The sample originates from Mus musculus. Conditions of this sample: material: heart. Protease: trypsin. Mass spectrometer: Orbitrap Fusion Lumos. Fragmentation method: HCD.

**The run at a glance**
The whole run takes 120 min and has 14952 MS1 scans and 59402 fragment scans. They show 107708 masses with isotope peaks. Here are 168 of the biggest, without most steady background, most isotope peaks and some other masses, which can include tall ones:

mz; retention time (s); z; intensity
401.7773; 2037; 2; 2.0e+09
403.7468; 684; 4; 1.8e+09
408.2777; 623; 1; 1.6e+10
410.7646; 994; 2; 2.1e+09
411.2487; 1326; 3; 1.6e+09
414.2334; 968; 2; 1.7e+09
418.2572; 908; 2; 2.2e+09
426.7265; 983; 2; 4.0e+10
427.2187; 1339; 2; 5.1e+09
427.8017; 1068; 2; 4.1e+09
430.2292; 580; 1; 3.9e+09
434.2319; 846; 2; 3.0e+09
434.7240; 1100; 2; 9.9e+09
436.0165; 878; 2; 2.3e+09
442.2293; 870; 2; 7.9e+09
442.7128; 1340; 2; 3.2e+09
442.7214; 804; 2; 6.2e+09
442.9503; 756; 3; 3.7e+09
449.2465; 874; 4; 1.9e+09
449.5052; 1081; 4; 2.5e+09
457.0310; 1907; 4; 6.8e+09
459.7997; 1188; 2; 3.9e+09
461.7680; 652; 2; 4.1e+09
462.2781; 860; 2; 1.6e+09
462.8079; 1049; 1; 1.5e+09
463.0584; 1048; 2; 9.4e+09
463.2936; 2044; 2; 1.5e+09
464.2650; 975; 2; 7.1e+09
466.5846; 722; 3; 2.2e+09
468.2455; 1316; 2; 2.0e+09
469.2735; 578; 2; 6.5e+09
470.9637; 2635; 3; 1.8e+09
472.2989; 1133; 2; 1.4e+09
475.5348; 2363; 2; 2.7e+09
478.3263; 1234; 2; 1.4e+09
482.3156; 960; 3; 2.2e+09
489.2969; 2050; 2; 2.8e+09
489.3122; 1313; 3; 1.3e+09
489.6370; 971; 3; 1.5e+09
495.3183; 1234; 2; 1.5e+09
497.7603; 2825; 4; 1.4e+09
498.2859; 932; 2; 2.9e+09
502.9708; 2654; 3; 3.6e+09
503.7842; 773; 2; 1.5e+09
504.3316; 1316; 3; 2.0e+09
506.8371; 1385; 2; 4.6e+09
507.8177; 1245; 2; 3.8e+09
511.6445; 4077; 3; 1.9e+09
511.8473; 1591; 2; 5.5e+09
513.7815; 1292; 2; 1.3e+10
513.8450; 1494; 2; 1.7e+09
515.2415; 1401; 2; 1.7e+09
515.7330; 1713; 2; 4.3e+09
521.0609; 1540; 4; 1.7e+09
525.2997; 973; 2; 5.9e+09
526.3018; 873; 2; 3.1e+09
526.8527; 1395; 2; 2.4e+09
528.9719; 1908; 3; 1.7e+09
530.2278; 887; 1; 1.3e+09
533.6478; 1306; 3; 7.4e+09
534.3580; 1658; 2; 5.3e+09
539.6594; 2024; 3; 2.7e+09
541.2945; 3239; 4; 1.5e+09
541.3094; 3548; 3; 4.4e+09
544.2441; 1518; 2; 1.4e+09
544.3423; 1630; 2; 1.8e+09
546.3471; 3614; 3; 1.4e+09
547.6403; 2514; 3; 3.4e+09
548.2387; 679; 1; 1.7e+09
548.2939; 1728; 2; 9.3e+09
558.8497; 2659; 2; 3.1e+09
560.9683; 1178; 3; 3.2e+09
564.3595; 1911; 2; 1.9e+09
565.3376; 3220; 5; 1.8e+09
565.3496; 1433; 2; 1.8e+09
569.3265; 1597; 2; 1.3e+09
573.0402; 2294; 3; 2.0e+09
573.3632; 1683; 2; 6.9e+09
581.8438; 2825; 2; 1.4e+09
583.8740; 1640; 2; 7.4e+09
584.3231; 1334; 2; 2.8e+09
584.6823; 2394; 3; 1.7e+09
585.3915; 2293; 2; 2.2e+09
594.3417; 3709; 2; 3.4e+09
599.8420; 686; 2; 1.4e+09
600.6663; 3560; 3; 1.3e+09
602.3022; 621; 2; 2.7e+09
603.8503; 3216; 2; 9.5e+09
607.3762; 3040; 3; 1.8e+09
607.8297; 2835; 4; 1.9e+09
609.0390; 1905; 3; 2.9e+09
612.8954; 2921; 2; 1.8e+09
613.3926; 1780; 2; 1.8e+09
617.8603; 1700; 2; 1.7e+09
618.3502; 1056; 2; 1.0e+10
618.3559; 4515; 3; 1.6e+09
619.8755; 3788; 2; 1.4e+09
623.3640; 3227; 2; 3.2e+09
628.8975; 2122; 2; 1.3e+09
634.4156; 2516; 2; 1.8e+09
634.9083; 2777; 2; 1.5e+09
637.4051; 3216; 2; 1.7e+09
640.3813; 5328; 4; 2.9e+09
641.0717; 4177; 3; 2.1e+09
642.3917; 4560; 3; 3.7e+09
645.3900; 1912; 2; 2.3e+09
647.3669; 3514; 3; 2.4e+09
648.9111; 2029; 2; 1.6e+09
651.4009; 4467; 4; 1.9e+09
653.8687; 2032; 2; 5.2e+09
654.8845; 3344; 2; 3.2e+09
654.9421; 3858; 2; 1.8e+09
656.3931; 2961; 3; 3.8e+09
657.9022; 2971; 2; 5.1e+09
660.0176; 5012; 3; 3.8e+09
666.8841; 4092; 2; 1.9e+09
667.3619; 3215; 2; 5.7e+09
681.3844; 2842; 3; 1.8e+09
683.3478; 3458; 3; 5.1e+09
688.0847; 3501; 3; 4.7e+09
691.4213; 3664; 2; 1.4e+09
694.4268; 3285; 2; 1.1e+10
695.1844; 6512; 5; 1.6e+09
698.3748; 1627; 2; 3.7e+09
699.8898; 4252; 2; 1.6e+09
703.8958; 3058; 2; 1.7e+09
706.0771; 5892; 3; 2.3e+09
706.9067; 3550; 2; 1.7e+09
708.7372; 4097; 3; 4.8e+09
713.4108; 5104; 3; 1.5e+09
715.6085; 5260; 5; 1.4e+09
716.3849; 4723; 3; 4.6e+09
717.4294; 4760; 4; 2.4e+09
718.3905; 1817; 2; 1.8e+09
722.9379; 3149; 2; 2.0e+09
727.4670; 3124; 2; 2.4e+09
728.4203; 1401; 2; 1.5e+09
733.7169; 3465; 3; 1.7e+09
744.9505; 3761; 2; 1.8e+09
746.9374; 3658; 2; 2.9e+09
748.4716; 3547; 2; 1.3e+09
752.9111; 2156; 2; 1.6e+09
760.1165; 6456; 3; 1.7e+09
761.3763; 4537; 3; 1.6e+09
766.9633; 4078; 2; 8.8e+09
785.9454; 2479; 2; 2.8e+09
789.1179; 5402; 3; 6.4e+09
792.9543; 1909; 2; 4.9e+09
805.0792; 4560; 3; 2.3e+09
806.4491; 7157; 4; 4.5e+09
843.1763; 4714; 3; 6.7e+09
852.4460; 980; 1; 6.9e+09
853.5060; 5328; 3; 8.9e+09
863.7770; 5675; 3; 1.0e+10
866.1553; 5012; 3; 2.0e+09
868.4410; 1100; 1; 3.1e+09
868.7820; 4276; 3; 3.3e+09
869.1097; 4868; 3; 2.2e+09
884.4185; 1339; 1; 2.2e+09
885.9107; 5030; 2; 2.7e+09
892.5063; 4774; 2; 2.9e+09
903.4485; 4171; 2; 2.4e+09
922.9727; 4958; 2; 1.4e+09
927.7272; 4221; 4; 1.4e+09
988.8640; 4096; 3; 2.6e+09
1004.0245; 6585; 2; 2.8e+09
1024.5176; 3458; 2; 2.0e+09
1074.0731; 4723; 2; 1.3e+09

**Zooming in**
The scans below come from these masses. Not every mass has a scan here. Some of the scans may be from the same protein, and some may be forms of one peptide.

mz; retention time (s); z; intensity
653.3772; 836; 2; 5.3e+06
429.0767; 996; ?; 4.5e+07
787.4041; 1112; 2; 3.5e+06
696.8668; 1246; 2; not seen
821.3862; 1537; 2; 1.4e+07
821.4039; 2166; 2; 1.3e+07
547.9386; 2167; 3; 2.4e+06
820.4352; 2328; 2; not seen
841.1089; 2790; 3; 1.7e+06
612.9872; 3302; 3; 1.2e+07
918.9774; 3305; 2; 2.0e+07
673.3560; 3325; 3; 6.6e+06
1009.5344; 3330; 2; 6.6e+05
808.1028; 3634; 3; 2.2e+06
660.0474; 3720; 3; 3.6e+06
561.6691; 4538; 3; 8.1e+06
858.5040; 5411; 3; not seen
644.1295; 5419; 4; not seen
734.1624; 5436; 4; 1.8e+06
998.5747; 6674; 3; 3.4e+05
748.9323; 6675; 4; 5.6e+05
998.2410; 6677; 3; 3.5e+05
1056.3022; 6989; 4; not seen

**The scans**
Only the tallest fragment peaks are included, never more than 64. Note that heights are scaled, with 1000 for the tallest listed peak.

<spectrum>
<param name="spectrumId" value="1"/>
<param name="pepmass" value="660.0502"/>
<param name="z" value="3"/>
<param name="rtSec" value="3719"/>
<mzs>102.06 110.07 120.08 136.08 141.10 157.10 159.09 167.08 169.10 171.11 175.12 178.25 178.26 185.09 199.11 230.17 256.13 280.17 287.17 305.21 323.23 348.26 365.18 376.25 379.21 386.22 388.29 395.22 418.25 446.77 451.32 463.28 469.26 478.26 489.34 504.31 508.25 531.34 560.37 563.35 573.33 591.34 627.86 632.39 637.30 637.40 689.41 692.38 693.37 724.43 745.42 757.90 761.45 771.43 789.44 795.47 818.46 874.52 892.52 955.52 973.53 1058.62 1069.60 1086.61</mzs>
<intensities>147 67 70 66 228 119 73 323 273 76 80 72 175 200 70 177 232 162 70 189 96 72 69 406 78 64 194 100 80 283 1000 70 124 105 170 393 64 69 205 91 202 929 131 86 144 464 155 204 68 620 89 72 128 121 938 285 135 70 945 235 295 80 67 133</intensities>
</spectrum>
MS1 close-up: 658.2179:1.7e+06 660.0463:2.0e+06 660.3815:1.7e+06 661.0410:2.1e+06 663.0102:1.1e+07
Peaks accounted for:
- 141.10: internal-PA-CO
- 157.10: internal-SP-CO
- 159.09: imm. W
- 167.08: internal-SP-H2O
- 169.10: internal-PA
- 171.11: internal-PT-CO
- 185.09: internal-SP
- 199.11: internal-PT
- 256.13: internal-PAS
- 305.21: cleaved tag
- 348.26: a1
- 376.25: b1
- 446.77: y5²⁺
- 451.32: y1
- 504.31: b2
- 563.35: a3
- 573.33: b3-H2O
- 591.34: b3
- 637.40: y2
- 724.43: y3
- 761.45: a5
- 771.43: b5-H2O
- 789.44: b5
- 795.47: y4
- 874.52: y5-H2O
- 892.52: y5
- 955.52: b7-H2O
- 973.53: b7
- 1058.62: a8
- 1086.61: b8
Interpretation: (tmtpro)-AQSPTPSLPASWK(tmtpro) (0.99)

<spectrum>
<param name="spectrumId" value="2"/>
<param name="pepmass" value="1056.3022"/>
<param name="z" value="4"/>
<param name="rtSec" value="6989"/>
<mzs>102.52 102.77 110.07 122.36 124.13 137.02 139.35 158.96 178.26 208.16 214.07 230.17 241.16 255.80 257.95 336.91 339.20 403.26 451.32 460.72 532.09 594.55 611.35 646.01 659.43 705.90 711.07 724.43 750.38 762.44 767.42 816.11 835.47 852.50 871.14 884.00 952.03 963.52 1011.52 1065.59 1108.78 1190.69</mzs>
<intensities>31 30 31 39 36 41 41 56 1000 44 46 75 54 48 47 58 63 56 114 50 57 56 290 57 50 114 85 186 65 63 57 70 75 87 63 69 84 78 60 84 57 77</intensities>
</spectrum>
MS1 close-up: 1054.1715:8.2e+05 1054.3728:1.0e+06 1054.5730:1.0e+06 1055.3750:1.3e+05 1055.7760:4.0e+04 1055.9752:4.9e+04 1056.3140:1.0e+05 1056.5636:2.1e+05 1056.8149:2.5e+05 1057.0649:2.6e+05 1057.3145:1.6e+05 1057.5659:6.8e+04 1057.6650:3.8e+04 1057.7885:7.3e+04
Peaks accounted for:
- 110.07: imm. H
- 339.20: internal-PLQ
- 451.32: y1
- 611.35: y2
- 705.90: b7²⁺
- 724.43: y3
- 750.38: b4
- 762.44: b8²⁺
- 816.11: b17³⁺
- 835.47: y4-NH3
- 852.50: y4
- 952.03: b11²⁺
- 963.52: y5-NH3
- 1011.52: b23³⁺
- 1065.59: b13²⁺
- 1190.69: y7
Interpretation: (tmtpro)-MAQDLK(tmtpro)DIIEHLNMAGGPADTSDPLQQIC(cam)K(tmtpro) (0.90)

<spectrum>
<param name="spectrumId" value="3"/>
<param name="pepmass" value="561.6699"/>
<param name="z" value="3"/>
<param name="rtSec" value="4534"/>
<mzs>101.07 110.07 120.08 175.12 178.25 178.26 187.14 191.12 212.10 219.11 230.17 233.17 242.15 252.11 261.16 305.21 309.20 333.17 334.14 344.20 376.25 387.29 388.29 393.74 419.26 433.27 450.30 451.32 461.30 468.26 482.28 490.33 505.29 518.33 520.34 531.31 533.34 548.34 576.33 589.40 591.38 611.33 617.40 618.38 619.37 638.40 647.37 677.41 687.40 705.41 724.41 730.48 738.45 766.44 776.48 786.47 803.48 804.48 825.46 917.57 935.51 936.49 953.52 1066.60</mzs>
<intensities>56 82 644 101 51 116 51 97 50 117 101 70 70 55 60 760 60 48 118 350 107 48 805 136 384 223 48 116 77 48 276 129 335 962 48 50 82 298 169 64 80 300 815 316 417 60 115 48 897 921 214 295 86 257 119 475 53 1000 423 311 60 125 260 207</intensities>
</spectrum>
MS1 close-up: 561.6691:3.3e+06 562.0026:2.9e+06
Peaks accounted for:
- 101.07: imm. Q
- 110.07: imm. H
- 175.12: y1
- 305.21: cleaved tag
- 419.26: b1
- 468.26: y8-H2O²⁺
- 482.28: y4
- 490.33: a2
- 518.33: b2
- 589.40: a3
- 611.33: y5
- 617.40: b3
- 724.41: y6
- 730.48: b4
- 825.46: y7
- 935.51: y8-H2O
- 936.49: y8-NH3
- 953.52: y8
- 1066.60: y9
Interpretation: (tmtpro)-NVVLQTLEGHLR (0.99)

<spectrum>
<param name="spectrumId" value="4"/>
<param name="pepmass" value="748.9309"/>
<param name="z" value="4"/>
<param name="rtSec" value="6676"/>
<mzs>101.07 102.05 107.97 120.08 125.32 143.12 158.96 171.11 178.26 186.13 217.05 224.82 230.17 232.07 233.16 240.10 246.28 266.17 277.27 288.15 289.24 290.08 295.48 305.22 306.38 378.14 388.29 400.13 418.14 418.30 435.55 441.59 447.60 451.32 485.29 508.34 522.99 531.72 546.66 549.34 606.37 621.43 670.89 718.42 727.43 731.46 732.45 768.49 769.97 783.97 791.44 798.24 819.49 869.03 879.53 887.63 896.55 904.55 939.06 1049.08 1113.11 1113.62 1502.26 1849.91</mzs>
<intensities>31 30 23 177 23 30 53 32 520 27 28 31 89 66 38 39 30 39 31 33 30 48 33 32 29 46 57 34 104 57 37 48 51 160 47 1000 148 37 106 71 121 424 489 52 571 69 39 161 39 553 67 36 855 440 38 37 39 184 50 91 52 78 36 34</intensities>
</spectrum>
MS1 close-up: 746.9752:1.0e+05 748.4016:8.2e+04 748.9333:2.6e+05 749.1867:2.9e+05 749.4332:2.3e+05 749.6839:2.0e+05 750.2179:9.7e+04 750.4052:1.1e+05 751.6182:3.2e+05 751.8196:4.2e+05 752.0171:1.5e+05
Peaks accounted for:
- 101.07: imm. Q
- 102.05: imm. E
- 120.08: imm. F
- 143.12: internal-AV-CO
- 171.11: internal-AV
- 232.07: internal-AC(cam)
- 290.08: internal-C(cam)E
- 305.22: cleaved tag
- 400.13: internal-C(cam)EQ-H2O
- 418.14: internal-C(cam)EQ
- 418.30: b1
- 451.32: y1
- 508.34: y2
- 549.34: b2
- 606.37: b5²⁺
- 621.43: y3
- 670.89: b6²⁺
- 718.42: b7-H2O²⁺
- 727.43: b7²⁺
- 768.49: y4
- 783.97: b8²⁺
- 819.49: b9²⁺
- 869.03: b10²⁺
- 879.53: y5-NH3
- 896.55: y5
- 904.55: b11²⁺
- 1049.08: b13²⁺
- 1113.11: b14²⁺
- 1113.62: b14²⁺ M+1
Interpretation: (tmtpro)-IMTEK(tmtpro)ELLAVAC(cam)EQFLGK(tmtpro) (0.99)

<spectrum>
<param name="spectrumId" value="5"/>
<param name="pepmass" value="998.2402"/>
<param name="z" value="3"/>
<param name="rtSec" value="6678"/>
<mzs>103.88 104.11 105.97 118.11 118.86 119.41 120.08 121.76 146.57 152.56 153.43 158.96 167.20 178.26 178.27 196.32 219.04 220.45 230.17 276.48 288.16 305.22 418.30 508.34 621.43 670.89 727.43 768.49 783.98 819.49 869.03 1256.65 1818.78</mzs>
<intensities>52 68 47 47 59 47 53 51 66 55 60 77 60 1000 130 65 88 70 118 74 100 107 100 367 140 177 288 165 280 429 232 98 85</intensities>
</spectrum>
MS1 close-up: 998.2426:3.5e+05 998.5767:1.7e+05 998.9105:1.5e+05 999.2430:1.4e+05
Same neutral mass as scan 4, in a different charge state and at about the same time. The peaks in common include scan 4's b6²⁺, b7²⁺, b8²⁺, b9²⁺, b10²⁺, y2, y3 and y4.
Peaks accounted for:
- 120.08: imm. F
- 305.22: cleaved tag
- 418.30: b1
- 508.34: y2
- 621.43: y3
- 670.89: b6²⁺
- 727.43: b7²⁺
- 768.49: y4
- 783.98: b8²⁺
- 819.49: b9²⁺
- 869.03: b10²⁺
- 1256.65: y8
Interpretation: (tmtpro)-IMTEK(tmtpro)ELLAVAC(cam)EQFLGK(tmtpro) (0.99)

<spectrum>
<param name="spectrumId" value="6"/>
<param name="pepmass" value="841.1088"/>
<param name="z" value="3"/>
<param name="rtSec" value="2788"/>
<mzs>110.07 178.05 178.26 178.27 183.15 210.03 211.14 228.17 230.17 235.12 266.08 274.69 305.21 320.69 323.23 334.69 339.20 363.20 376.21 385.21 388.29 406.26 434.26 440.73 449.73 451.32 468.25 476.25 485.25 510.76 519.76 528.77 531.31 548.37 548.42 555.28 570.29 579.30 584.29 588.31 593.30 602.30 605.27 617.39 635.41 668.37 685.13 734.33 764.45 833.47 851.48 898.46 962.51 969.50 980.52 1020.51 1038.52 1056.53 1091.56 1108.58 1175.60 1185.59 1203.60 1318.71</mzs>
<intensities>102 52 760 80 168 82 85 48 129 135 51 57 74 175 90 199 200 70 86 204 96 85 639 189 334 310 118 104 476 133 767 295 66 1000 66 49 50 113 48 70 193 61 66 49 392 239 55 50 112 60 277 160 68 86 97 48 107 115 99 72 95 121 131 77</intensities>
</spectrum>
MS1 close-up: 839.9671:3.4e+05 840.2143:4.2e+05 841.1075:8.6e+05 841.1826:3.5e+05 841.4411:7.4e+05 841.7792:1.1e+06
Peaks accounted for:
- 110.07: imm. H
- 183.15: internal-PL-CO
- 211.14: internal-PL
- 235.12: internal-PH
- 274.69: y2²⁺
- 305.21: cleaved tag
- 334.69: b3²⁺
- 339.20: internal-PLQ
- 376.21: b4-H2O²⁺
- 385.21: b4²⁺
- 406.26: a1
- 434.26: b1
- 440.73: b5-H2O²⁺
- 449.73: b5²⁺
- 451.32: y1
- 468.25: internal-PLQE
- 476.25: b6-H2O²⁺
- 485.25: b6²⁺
- 519.76: b7-H2O²⁺
- 528.77: b7²⁺
- 531.31: b2
- 548.37: y2
- 555.28: internal-PLQES
- 593.30: b8-H2O²⁺
- 602.30: b8²⁺
- 617.39: y3-H2O
- 635.41: y3
- 668.37: b3
- 764.45: y4
- 833.47: y5-H2O
- 851.48: y5
- 898.46: b5
- 962.51: y6-H2O
- 969.50: b6
- 980.52: y6
- 1038.52: b7-H2O
- 1056.53: b7
- 1091.56: y7-NH3
- 1108.58: y7
- 1175.60: a8
- 1185.59: b8-H2O
- 1203.60: b8
- 1318.71: y9
Interpretation: (tmtpro)-EPHTEASFPLQESESPK(tmtpro) (0.99)

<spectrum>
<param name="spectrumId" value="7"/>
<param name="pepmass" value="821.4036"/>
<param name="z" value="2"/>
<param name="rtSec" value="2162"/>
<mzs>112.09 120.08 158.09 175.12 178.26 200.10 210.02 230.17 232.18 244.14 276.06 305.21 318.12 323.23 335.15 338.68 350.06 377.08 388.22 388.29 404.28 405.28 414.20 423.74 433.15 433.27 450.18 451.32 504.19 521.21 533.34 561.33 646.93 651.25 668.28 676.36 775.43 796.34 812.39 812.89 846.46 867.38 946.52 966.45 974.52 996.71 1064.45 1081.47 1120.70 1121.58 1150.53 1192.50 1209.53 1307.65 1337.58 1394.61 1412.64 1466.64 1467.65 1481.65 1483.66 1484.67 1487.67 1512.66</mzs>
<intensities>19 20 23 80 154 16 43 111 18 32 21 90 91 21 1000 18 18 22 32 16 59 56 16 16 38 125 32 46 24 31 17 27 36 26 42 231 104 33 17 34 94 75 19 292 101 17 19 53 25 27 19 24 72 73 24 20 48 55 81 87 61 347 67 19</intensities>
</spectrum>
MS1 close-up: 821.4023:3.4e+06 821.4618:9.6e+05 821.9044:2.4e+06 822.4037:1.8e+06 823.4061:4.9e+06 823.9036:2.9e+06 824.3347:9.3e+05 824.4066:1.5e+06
Peaks accounted for:
- 112.09: imm. R-NH3
- 120.08: imm. F
- 158.09: y1-NH3
- 175.12: y1
- 200.10: internal-AQ
- 276.06: internal-DC(cam)
- 305.21: cleaved tag
- 318.12: y2-NH3
- 335.15: y2
- 405.28: a1
- 414.20: internal-QDVA
- 433.15: y3-NH3
- 433.27: b1
- 450.18: y3
- 504.19: y4-NH3
- 521.21: y4
- 533.34: a2
- 561.33: b2
- 651.25: y5-NH3
- 668.28: y5
- 676.36: b3
- 775.43: b4
- 796.34: y6
- 812.39: precursor-H2O²⁺
- 812.89: precursor-NH3²⁺
- 846.46: b5
- 867.38: y7
- 946.52: a6
- 966.45: y8
- 974.52: b6
- 1064.45: y9-NH3
- 1081.47: y9
- 1121.58: b7
- 1192.50: y10-NH3
- 1209.53: y10
- 1307.65: b9
Interpretation: (tmtpro)-QQDVAQFADC(cam)R (0.99)

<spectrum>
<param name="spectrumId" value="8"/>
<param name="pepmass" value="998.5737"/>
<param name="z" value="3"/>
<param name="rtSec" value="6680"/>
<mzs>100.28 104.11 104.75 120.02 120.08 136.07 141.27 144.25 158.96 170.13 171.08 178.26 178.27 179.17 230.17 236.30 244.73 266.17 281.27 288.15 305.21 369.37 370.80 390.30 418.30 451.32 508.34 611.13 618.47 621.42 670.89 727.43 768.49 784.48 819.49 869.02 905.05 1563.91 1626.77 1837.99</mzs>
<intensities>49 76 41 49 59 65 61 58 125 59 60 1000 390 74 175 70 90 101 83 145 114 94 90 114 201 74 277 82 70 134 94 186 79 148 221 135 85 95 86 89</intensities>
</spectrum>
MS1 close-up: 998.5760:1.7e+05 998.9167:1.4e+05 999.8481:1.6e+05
Peaks accounted for:
- 120.08: imm. F
- 305.21: cleaved tag
- 390.30: a1
- 418.30: b1
- 451.32: y1
- 508.34: y2
- 621.42: y3
- 670.89: b6²⁺
- 727.43: b7²⁺
- 768.49: y4
- 819.49: b9²⁺
- 869.02: b10²⁺
Interpretation: (tmtpro)-IMTEK(tmtpro)ELLAVAC(cam)EQFLGK(tmtpro) with an M+1 precursor (0.98)

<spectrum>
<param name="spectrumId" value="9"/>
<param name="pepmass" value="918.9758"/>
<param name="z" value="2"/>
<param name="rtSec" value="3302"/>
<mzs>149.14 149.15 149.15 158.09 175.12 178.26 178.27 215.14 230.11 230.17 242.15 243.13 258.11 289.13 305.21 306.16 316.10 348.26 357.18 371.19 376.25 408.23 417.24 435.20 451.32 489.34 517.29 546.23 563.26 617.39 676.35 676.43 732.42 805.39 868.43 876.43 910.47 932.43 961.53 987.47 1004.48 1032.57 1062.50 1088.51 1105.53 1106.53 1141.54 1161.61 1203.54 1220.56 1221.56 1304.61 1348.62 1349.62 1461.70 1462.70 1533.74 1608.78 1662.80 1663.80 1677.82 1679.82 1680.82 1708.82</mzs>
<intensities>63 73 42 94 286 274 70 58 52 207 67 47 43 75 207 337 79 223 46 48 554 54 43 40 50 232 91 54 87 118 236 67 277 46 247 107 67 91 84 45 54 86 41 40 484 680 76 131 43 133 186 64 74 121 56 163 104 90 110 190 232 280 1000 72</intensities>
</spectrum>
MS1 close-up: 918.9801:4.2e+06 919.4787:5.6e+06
Peaks accounted for:
- 158.09: y1-NH3
- 175.12: y1
- 215.14: internal-EI-CO
- 230.11: internal-TQ
- 242.15: internal-LQ
- 243.13: internal-EI
- 258.11: internal-QE
- 289.13: y2-NH3
- 305.21: cleaved tag
- 306.16: y2
- 348.26: a1
- 357.18: internal-LQD
- 371.19: internal-EIQ
- 376.25: b1
- 435.20: y3
- 489.34: b2
- 546.23: y4-NH3
- 563.26: y4
- 617.39: b3
- 676.35: y5
- 732.42: b4
- 805.39: y6
- 876.43: y7
- 910.47: precursor-NH3²⁺
- 961.53: b6
- 1004.48: y8
- 1032.57: b7
- 1088.51: y9-NH3
- 1105.53: y9
- 1161.61: b8
- 1203.54: y10-NH3
- 1220.56: y10
- 1221.56: y10 M+1
- 1348.62: y11
- 1349.62: y11 M+1
- 1461.70: y12
Interpretation: (tmtpro)-ALQDTQAEIQEMR (0.99)

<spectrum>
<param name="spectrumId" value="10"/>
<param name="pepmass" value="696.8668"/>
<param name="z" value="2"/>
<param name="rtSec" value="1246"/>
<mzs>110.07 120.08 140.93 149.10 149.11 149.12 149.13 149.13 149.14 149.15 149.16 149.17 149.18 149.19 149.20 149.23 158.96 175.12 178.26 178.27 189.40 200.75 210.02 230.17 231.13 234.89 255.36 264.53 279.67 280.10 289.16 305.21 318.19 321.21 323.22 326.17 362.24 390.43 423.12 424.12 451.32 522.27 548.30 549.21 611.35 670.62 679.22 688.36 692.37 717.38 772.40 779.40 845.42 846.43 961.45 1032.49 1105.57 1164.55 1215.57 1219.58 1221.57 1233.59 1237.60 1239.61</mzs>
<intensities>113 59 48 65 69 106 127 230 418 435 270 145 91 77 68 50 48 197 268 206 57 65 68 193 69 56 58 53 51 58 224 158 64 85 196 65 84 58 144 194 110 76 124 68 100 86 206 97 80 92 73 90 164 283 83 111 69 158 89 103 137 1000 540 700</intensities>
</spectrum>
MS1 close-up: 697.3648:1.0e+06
Peaks accounted for:
- 175.12: y1
- 289.16: y3
- 305.21: cleaved tag
- 362.24: b1
- 522.27: b2
- 692.37: b4
- 772.40: y8
- 779.40: b5
Interpretation: (tmtpro)-GC(cam)VASPVEGGR (0.90)

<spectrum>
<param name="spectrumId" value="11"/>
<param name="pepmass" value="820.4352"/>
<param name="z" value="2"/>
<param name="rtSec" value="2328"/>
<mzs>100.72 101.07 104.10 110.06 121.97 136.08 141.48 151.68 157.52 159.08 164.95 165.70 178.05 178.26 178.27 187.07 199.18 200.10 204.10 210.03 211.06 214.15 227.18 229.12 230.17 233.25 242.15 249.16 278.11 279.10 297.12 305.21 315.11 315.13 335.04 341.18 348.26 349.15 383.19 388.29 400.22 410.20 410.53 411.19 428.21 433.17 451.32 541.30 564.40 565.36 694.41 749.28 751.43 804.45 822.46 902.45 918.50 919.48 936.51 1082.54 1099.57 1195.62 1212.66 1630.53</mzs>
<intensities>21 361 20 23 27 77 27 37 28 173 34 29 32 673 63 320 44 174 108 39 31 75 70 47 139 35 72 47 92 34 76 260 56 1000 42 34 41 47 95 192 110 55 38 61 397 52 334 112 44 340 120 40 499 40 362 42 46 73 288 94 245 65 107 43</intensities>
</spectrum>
Peaks accounted for:
- 101.07: imm. Q
- 136.08: imm. Y
- 159.08: a2
- 187.07: b2
- 199.18: internal-IL-CO
- 200.10: internal-AQ
- 214.15: internal-QI-CO
- 227.18: internal-IL
- 242.15: internal-QI
- 278.11: internal-YN
- 297.12: b3-H2O
- 305.21: cleaved tag
- 315.13: b3
- 349.15: internal-YNA
- 400.22: a4
- 410.20: b4-H2O
- 411.19: b4-NH3
- 428.21: b4
- 451.32: y1
- 541.30: b5
- 565.36: y2
- 694.41: y3
- 751.43: y4
- 804.45: y5-H2O
- 822.46: y5
- 918.50: y6-H2O
- 919.48: y6-NH3
- 936.51: y6
- 1082.54: y7-NH3
- 1099.57: y7
- 1195.62: y8-NH3
- 1212.66: y8
Interpretation: DAQILYNAGENK(tmtpro) (0.99)

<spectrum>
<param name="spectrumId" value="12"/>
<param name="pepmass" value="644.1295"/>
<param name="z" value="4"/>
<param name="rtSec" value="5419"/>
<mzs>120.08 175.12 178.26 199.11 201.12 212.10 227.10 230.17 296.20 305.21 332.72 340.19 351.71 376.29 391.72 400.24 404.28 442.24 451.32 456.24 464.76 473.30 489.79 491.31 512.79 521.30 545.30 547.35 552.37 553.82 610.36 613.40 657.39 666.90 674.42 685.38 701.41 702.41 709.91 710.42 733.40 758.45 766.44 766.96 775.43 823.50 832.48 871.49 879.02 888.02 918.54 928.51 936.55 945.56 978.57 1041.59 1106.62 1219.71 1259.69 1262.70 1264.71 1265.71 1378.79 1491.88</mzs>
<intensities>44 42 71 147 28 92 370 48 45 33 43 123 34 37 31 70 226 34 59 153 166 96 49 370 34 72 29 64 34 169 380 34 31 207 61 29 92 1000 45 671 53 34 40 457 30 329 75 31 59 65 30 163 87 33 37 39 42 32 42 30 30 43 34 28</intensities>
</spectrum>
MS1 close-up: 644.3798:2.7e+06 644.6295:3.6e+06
Peaks accounted for:
- 175.12: y1
- 199.11: internal-PE-CO
- 201.12: internal-LS
- 212.10: internal-PN
- 227.10: internal-PE
- 305.21: cleaved tag
- 332.72: y3²⁺
- 340.19: internal-PEL
- 376.29: a1
- 404.28: b1
- 473.30: b2-H2O
- 489.79: y6²⁺
- 491.31: b2
- 545.30: y7-NH3²⁺
- 553.82: y7²⁺
- 610.36: y8²⁺
- 666.90: y9²⁺
- 674.42: a4
- 685.38: b4-NH3
- 701.41: y10-H2O²⁺
- 702.41: b4
- 710.42: y10²⁺
- 758.45: y11-NH3²⁺
- 766.96: y11²⁺
- 823.50: y12²⁺
- 879.02: y13-H2O²⁺
- 888.02: y13²⁺
- 928.51: b6
- 936.55: y14²⁺
- 978.57: y6
- 1041.59: b7
- 1106.62: y7
- 1219.71: y8
Interpretation: (tmtpro)-VSPNPELLSLLQNAEGK(tmtpro)R (0.99)

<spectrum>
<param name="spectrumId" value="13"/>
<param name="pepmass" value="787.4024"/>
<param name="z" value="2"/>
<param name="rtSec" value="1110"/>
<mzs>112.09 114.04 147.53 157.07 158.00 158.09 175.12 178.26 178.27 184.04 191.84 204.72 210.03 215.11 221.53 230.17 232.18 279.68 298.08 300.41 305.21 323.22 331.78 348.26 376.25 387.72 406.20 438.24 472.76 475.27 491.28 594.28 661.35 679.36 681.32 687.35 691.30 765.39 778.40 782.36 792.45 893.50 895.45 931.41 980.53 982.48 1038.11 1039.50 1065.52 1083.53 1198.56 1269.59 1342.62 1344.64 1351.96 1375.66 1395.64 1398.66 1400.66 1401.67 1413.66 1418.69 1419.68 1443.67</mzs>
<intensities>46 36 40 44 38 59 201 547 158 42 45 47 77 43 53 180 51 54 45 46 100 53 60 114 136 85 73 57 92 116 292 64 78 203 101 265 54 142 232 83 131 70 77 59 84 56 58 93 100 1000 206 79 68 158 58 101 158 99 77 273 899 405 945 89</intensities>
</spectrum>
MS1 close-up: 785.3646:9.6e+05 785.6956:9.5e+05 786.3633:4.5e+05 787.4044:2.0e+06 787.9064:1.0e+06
Peaks accounted for:
- 112.09: imm. R-NH3
- 158.09: y1-NH3
- 175.12: y1
- 215.11: y2-NH3
- 305.21: cleaved tag
- 348.26: a1
- 376.25: b1
- 406.20: y4
- 491.28: b2
- 594.28: y6
- 661.35: b4-H2O
- 679.36: b4
- 681.32: y7
- 778.40: precursor-H2O²⁺
- 782.36: y8
- 792.45: b5
- 893.50: b6
- 895.45: y9
- 980.53: b7
- 982.48: y10
- 1065.52: y11-H2O
- 1083.53: y11
- 1198.56: y12
Interpretation: (tmtpro)-ADTSLTSSTSSGR (0.99)

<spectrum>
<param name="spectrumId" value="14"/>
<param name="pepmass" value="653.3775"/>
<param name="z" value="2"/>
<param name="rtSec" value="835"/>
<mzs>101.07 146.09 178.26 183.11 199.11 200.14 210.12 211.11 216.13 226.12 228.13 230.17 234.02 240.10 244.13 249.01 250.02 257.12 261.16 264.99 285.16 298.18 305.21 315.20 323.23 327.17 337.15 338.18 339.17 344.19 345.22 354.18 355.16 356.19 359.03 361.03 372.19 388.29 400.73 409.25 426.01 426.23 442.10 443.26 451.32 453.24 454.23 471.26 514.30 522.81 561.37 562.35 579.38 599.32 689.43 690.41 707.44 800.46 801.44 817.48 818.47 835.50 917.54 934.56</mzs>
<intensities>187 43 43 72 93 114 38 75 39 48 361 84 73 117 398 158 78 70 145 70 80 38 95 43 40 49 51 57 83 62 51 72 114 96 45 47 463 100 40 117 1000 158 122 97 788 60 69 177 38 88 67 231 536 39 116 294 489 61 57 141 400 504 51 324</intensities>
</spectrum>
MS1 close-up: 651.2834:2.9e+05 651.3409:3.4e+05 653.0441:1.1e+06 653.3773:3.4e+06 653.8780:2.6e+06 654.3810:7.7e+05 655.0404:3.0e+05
Peaks accounted for:
- 101.07: imm. Q
- 200.14: internal-VQ-CO
- 216.13: a3
- 226.12: b3-H2O
- 228.13: internal-VQ
- 244.13: b3
- 257.12: internal-QQ
- 285.16: internal-GVQ
- 305.21: cleaved tag
- 344.19: a4
- 354.18: b4-H2O
- 355.16: b4-NH3
- 356.19: internal-QVQ
- 372.19: b4
- 443.26: a5
- 451.32: y1
- 453.24: b5-H2O
- 454.23: b5-NH3
- 471.26: b5
- 561.37: y2-H2O
- 562.35: y2-NH3
- 579.38: y2
- 599.32: b6
- 689.43: y3-H2O
- 690.41: y3-NH3
- 707.44: y3
- 817.48: y4-H2O
- 818.47: y4-NH3
- 835.50: y4
- 917.54: y5-NH3
- 934.56: y5
Interpretation: SGVQVQQQK(tmtpro) (0.99)

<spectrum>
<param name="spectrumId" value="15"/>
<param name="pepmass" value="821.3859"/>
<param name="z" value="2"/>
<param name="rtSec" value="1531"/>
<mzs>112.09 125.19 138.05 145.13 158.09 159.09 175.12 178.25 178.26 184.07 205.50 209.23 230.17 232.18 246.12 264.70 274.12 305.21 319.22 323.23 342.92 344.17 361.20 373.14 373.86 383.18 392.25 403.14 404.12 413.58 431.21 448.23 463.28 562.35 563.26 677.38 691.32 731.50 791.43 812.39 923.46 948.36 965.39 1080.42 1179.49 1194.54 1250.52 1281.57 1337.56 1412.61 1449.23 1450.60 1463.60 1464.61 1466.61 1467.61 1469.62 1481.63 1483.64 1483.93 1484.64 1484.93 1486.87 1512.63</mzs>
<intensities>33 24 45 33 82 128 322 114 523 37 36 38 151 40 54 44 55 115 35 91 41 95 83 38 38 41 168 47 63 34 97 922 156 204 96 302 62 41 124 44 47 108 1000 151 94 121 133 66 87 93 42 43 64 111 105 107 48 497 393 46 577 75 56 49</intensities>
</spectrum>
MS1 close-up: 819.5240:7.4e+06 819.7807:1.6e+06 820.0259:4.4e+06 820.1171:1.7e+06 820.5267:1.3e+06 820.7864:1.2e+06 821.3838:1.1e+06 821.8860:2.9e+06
Peaks accounted for:
- 112.09: imm. R-NH3
- 158.09: y1-NH3
- 159.09: imm. W
- 175.12: y1
- 246.12: internal-SW-CO
- 274.12: internal-SW
- 305.21: cleaved tag
- 344.17: y2-NH3
- 361.20: y2
- 392.25: b1
- 403.14: internal-NC(cam)Q
- 404.12: internal-C(cam)QD
- 431.21: y3-NH3
- 448.23: y3
- 463.28: b2
- 562.35: b3
- 563.26: y4
- 677.38: b4
- 691.32: y5
- 791.43: b5
- 812.39: precursor-H2O²⁺
- 948.36: y7-NH3
- 965.39: y7
- 1080.42: y8
- 1179.49: y9
- 1194.54: b8
- 1250.52: y10
- 1281.57: b9
Interpretation: (tmtpro)-SAVDNC(cam)QDSWR (0.99)

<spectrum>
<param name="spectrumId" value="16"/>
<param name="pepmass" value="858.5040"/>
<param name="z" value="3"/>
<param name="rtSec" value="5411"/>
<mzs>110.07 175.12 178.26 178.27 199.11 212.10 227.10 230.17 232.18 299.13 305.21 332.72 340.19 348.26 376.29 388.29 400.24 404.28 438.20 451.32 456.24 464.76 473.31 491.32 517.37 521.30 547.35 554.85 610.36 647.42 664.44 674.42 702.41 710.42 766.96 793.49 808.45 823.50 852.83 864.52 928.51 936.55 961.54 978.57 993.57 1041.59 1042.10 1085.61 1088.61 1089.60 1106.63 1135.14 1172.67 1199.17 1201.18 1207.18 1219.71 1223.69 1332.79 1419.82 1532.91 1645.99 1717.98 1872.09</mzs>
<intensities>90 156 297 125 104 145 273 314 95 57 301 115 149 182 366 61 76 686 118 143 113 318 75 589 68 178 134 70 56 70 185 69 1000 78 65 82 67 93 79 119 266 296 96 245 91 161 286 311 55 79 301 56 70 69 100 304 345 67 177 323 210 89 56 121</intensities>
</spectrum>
Same neutral mass as scan 12, in a different charge state and at about the same time. Recurring here: that scan's y6, y7, y8, y8²⁺, y10²⁺, y11²⁺, y12²⁺ and y14²⁺.
Peaks accounted for:
- 175.12: y1
- 199.11: internal-PE-CO
- 212.10: internal-PN
- 227.10: internal-PE
- 299.13: internal-SPN
- 305.21: cleaved tag
- 332.72: y3²⁺
- 340.19: internal-PEL
- 376.29: a1
- 404.28: b1
- 438.20: internal-PNPE
- 473.31: b2-H2O
- 491.32: b2
- 610.36: y8²⁺
- 647.42: y3-NH3
- 664.44: y3
- 674.42: a4
- 702.41: b4
- 710.42: y10²⁺
- 766.96: y11²⁺
- 793.49: y4
- 823.50: y12²⁺
- 852.83: precursor-NH3³⁺
- 864.52: y5
- 928.51: b6
- 936.55: y14²⁺
- 961.54: y6-NH3
- 978.57: y6
- 993.57: y15²⁺
- 1041.59: b7
- 1042.10: y16²⁺
- 1085.61: y17²⁺
- 1088.61: y7-H2O
- 1089.60: y7-NH3
- 1106.63: y7
- 1219.71: y8
- 1223.69: b9-H2O
- 1332.79: y9
- 1419.82: y10
- 1532.91: y11
- 1645.99: y12
- 1872.09: y14
Interpretation: (tmtpro)-VSPNPELLSLLQNAEGK(tmtpro)R (0.99)

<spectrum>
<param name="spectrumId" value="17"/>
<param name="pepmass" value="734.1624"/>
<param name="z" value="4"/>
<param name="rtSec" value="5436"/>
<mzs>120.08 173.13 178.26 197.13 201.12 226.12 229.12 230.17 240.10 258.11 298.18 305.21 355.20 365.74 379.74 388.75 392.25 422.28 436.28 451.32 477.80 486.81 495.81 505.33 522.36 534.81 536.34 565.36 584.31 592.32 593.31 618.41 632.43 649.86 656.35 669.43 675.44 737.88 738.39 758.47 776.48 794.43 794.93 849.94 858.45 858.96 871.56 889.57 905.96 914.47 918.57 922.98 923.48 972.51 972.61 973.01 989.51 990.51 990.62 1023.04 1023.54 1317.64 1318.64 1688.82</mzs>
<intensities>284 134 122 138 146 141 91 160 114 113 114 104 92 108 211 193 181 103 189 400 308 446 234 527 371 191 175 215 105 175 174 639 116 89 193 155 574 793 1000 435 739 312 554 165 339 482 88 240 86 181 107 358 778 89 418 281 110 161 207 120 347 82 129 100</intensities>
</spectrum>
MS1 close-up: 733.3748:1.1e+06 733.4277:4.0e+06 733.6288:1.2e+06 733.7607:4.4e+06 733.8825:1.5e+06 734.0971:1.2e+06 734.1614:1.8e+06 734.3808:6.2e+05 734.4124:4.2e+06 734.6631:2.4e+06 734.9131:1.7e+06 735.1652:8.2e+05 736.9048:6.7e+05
Peaks accounted for:
- 120.08: imm. F
- 173.13: internal-TV-CO
- 201.12: internal-TV
- 229.12: internal-VE
- 240.10: internal-EQ-H2O
- 258.11: internal-EQ
- 305.21: cleaved tag
- 392.25: b1
- 451.32: y1
- 505.33: b2
- 522.36: y2
- 534.81: y6²⁺
- 592.32: y7²⁺
- 618.41: b3
- 656.35: y8²⁺
- 669.43: y3
- 675.44: b4
- 737.88: y9²⁺
- 738.39: y9²⁺ M+1
- 758.47: b5-H2O
- 776.48: b5
- 794.43: y10²⁺
- 794.93: y10²⁺ M+1
- 849.94: y11-NH3²⁺
- 858.45: y11²⁺
- 858.96: y11²⁺ M+1
- 871.56: b6-H2O
- 889.57: b6
- 914.47: y12-NH3²⁺
- 922.98: y12²⁺
- 923.48: y12²⁺ M+1
- 972.51: y13²⁺
- 972.61: b7-H2O
- 990.62: b7
- 1023.04: y14²⁺
Interpretation: (tmtpro)-SILGTLTVEQIYQDRDQFAK(tmtpro) (0.99)

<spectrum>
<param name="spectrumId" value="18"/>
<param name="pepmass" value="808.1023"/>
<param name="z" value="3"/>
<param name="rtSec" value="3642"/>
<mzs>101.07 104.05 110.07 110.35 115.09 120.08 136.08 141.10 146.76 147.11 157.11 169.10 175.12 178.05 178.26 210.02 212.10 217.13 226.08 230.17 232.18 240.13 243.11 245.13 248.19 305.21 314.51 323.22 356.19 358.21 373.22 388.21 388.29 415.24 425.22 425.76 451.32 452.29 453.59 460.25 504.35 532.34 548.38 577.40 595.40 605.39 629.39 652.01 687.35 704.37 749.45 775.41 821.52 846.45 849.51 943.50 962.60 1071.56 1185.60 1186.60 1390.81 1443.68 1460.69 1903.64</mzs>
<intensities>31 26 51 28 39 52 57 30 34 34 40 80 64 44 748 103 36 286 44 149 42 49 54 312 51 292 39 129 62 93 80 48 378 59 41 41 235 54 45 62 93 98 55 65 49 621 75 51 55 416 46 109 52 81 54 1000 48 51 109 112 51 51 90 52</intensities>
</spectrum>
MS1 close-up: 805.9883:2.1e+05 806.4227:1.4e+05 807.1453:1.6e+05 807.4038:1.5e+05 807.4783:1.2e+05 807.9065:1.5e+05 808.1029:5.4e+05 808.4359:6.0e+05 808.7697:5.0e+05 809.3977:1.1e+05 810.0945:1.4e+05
Peaks accounted for:
- 101.07: imm. Q
- 104.05: imm. M
- 120.08: imm. F
- 141.10: internal-PA-CO
- 169.10: internal-PA
- 175.12: y1
- 217.13: internal-PF-CO
- 240.13: internal-PAA
- 243.11: internal-NQ
- 245.13: internal-PF
- 305.21: cleaved tag
- 356.19: y3-NH3
- 358.21: internal-PFL
- 373.22: y3
- 388.21: y7²⁺
- 415.24: internal-PFLG
- 460.25: y4
- 504.35: internal-AK(tmtpro)
- 577.40: a3
- 605.39: b3
- 687.35: y6-NH3
- 704.37: y6
- 775.41: y7
- 821.52: a5
- 846.45: y8
- 849.51: b5
- 943.50: y9
- 962.60: b6
- 1071.56: y10
- 1185.60: y11
- 1186.60: y11 M+1
- 1443.68: y14-NH3
- 1460.69: y14
Interpretation: TAK(tmtpro)PFLGSMNQPAAPFSPTR (0.99)

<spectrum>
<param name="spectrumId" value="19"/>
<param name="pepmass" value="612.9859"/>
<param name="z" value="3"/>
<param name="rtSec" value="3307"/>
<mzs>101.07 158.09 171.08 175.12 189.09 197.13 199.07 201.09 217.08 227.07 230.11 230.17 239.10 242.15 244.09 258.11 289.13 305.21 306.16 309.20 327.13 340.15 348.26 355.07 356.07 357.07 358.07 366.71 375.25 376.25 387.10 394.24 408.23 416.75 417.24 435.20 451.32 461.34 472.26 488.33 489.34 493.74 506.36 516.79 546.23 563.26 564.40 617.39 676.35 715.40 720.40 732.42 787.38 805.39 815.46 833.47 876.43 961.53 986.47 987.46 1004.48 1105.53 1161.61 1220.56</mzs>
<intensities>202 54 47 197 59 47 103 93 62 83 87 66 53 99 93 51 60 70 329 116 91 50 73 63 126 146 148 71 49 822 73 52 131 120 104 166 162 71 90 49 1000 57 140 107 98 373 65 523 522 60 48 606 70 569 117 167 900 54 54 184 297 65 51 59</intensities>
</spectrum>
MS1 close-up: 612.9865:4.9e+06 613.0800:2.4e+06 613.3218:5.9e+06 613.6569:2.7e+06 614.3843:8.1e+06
The same neutral mass as scan 9, at another charge and at about the same time. The peaks in common include scan 9's y3, y4, y5, y6, y7, y8, y9 and y10.
Peaks accounted for:
- 101.07: imm. Q
- 158.09: y1-NH3
- 175.12: y1
- 189.09: internal-DT-CO
- 199.07: internal-DT-H2O
- 201.09: internal-AE
- 217.08: internal-DT
- 230.11: internal-TQ
- 242.15: internal-LQ
- 244.09: internal-QD
- 258.11: internal-QE
- 289.13: y2-NH3
- 305.21: cleaved tag
- 306.16: y2
- 348.26: a1
- 376.25: b1
- 435.20: y3
- 461.34: a2
- 489.34: b2
- 493.74: y8-H2O²⁺
- 546.23: y4-NH3
- 563.26: y4
- 617.39: b3
- 676.35: y5
- 715.40: b4-NH3
- 732.42: b4
- 787.38: y6-H2O
- 805.39: y6
- 815.46: b5-H2O
- 833.47: b5
- 876.43: y7
- 961.53: b6
- 986.47: y8-H2O
- 987.46: y8-NH3
- 1004.48: y8
- 1105.53: y9
- 1161.61: b8
- 1220.56: y10
Interpretation: (tmtpro)-ALQDTQAEIQEMR (0.99)

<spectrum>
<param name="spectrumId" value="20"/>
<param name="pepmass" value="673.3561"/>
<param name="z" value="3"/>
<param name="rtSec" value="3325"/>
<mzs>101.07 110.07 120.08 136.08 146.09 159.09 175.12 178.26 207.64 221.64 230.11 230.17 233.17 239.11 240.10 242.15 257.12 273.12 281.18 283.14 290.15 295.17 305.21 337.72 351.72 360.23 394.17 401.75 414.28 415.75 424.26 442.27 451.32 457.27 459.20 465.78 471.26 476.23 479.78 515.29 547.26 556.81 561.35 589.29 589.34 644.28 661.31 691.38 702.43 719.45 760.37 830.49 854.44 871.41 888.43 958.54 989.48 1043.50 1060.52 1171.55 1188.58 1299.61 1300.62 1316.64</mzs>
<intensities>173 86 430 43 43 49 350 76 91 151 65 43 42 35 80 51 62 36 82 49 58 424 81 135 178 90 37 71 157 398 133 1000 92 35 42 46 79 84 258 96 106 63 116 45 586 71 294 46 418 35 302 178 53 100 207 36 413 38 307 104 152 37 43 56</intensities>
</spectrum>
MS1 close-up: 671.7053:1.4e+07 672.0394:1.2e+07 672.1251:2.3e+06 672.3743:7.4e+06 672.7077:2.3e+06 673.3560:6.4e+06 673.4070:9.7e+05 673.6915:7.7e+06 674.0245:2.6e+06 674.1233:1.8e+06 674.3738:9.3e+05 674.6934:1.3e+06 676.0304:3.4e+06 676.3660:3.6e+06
Peaks accounted for:
- 101.07: imm. Q
- 110.07: imm. H
- 120.08: imm. F
- 159.09: imm. W
- 175.12: y1
- 221.64: b1²⁺
- 230.11: internal-TQ
- 242.15: internal-LQ
- 257.12: internal-QQ
- 273.12: y2-NH3
- 290.15: y2
- 295.17: b2²⁺
- 305.21: cleaved tag
- 351.72: b3²⁺
- 414.28: a1
- 415.75: b4²⁺
- 442.27: b1
- 459.20: y3-NH3
- 471.26: b5-NH3²⁺
- 476.23: y3
- 479.78: b5²⁺
- 515.29: b6²⁺
- 547.26: y4
- 556.81: b7-H2O²⁺
- 561.35: a2
- 589.34: b2
- 644.28: y5-NH3
- 661.31: y5
- 702.43: b3
- 760.37: y6
- 830.49: b4
- 871.41: y7-NH3
- 888.43: y7
- 958.54: b5
- 989.48: y8
- 1043.50: y9-NH3
- 1060.52: y9
- 1171.55: y10-NH3
- 1188.58: y10
- 1299.61: y11-NH3
- 1300.62: y11-NH3 M+1
- 1316.64: y11
Interpretation: (tmtpro)-HFLQQATQVNAWDR (0.99)

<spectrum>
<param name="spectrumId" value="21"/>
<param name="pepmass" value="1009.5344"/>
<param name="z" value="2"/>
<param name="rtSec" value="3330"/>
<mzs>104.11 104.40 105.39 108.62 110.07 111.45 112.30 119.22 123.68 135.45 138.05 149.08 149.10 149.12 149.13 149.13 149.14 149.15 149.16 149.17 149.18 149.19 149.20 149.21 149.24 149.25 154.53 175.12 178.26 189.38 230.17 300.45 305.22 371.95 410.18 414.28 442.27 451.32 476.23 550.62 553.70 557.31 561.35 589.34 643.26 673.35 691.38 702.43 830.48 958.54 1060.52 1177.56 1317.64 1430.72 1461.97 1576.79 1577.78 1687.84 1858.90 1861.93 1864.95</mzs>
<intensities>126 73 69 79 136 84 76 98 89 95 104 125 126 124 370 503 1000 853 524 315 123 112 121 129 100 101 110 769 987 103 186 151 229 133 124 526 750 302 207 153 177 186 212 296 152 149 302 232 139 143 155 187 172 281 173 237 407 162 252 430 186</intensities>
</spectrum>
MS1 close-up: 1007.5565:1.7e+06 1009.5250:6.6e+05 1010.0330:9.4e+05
Same neutral mass as scan 20, in a different charge state and at about the same time. Recurring here: that scan's b1, b2, b3, b4, b5, y1, y3 and y9.
Peaks accounted for:
- 110.07: imm. H
- 175.12: y1
- 305.22: cleaved tag
- 414.28: a1
- 442.27: b1
- 476.23: y3
- 557.31: b7-NH3²⁺
- 561.35: a2
- 589.34: b2
- 702.43: b3
- 830.48: b4
- 958.54: b5
- 1060.52: y9
- 1576.79: y13
- 1577.78: y13 M+1
Interpretation: (tmtpro)-HFLQQATQVNAWDR (0.99)

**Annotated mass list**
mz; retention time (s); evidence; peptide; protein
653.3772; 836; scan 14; SGVQVQQQK(tmtpro); Sync
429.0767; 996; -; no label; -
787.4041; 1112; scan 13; (tmtpro)-ADTSLTSSTSSGR; Synpo2
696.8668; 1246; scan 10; (tmtpro)-GC(cam)VASPVEGGR; Synpo2
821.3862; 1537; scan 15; (tmtpro)-SAVDNC(cam)QDSWR; Pgd
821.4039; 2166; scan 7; (tmtpro)-QQDVAQFADC(cam)R; Sync
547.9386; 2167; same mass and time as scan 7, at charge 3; (tmtpro)-QQDVAQFADC(cam)R; Sync
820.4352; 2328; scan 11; DAQILYNAGENK(tmtpro); Anxa3
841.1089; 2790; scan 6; (tmtpro)-EPHTEASFPLQESESPK(tmtpro); Sync
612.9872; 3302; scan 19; (tmtpro)-ALQDTQAEIQEMR; Sync
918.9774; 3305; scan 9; (tmtpro)-ALQDTQAEIQEMR; Sync
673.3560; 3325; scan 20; (tmtpro)-HFLQQATQVNAWDR; Nup62
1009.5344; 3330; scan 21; (tmtpro)-HFLQQATQVNAWDR; Nup62
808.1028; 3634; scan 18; TAK(tmtpro)PFLGSMNQPAAPFSPTR; Synpo2
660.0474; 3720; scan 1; (tmtpro)-AQSPTPSLPASWK(tmtpro); Synpo2
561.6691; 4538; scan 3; (tmtpro)-NVVLQTLEGHLR; Flot2
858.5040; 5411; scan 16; (tmtpro)-VSPNPELLSLLQNAEGK(tmtpro)R; Synpo2
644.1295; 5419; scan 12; (tmtpro)-VSPNPELLSLLQNAEGK(tmtpro)R; Synpo2
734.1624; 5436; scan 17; (tmtpro)-SILGTLTVEQIYQDRDQFAK(tmtpro); Flot2
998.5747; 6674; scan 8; (tmtpro)-IMTEK(tmtpro)ELLAVAC(cam)EQFLGK(tmtpro) with an M+1 precursor; Flot2
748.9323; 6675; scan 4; (tmtpro)-IMTEK(tmtpro)ELLAVAC(cam)EQFLGK(tmtpro); Flot2
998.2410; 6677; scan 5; (tmtpro)-IMTEK(tmtpro)ELLAVAC(cam)EQFLGK(tmtpro); Flot2
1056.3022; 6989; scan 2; (tmtpro)-MAQDLK(tmtpro)DIIEHLNMAGGPADTSDPLQQIC(cam)K(tmtpro); Nup62

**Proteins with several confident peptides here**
- Scans 1, 10, 12, 13, 16 and 18: 5 peptides of Synaptopodin-2 (Synpo2, Q91YE8). These scans cover residues 244-256, 296-306, 580-599, 696-713 and 893-905 of its 1087 residues.
- Scans 2, 20 and 21: 2 peptides of Nuclear pore glycoprotein p62 (Nup62, Q63850). These scans cover residues 354-367 and 451-480 of its 526 residues.
- Scans 3, 4, 5, 8 and 17: 3 peptides of Flotillin-2 (Flot2, Q60634). These scans cover residues 77-94 and 101-132 of its 428 residues.
- Scans 6, 7, 9, 14 and 19: 4 peptides of Syncoilin (Sync, Q9EPM5). These scans cover residues 18-34, 253-263, 349-361 and 415-423 of its 470 residues.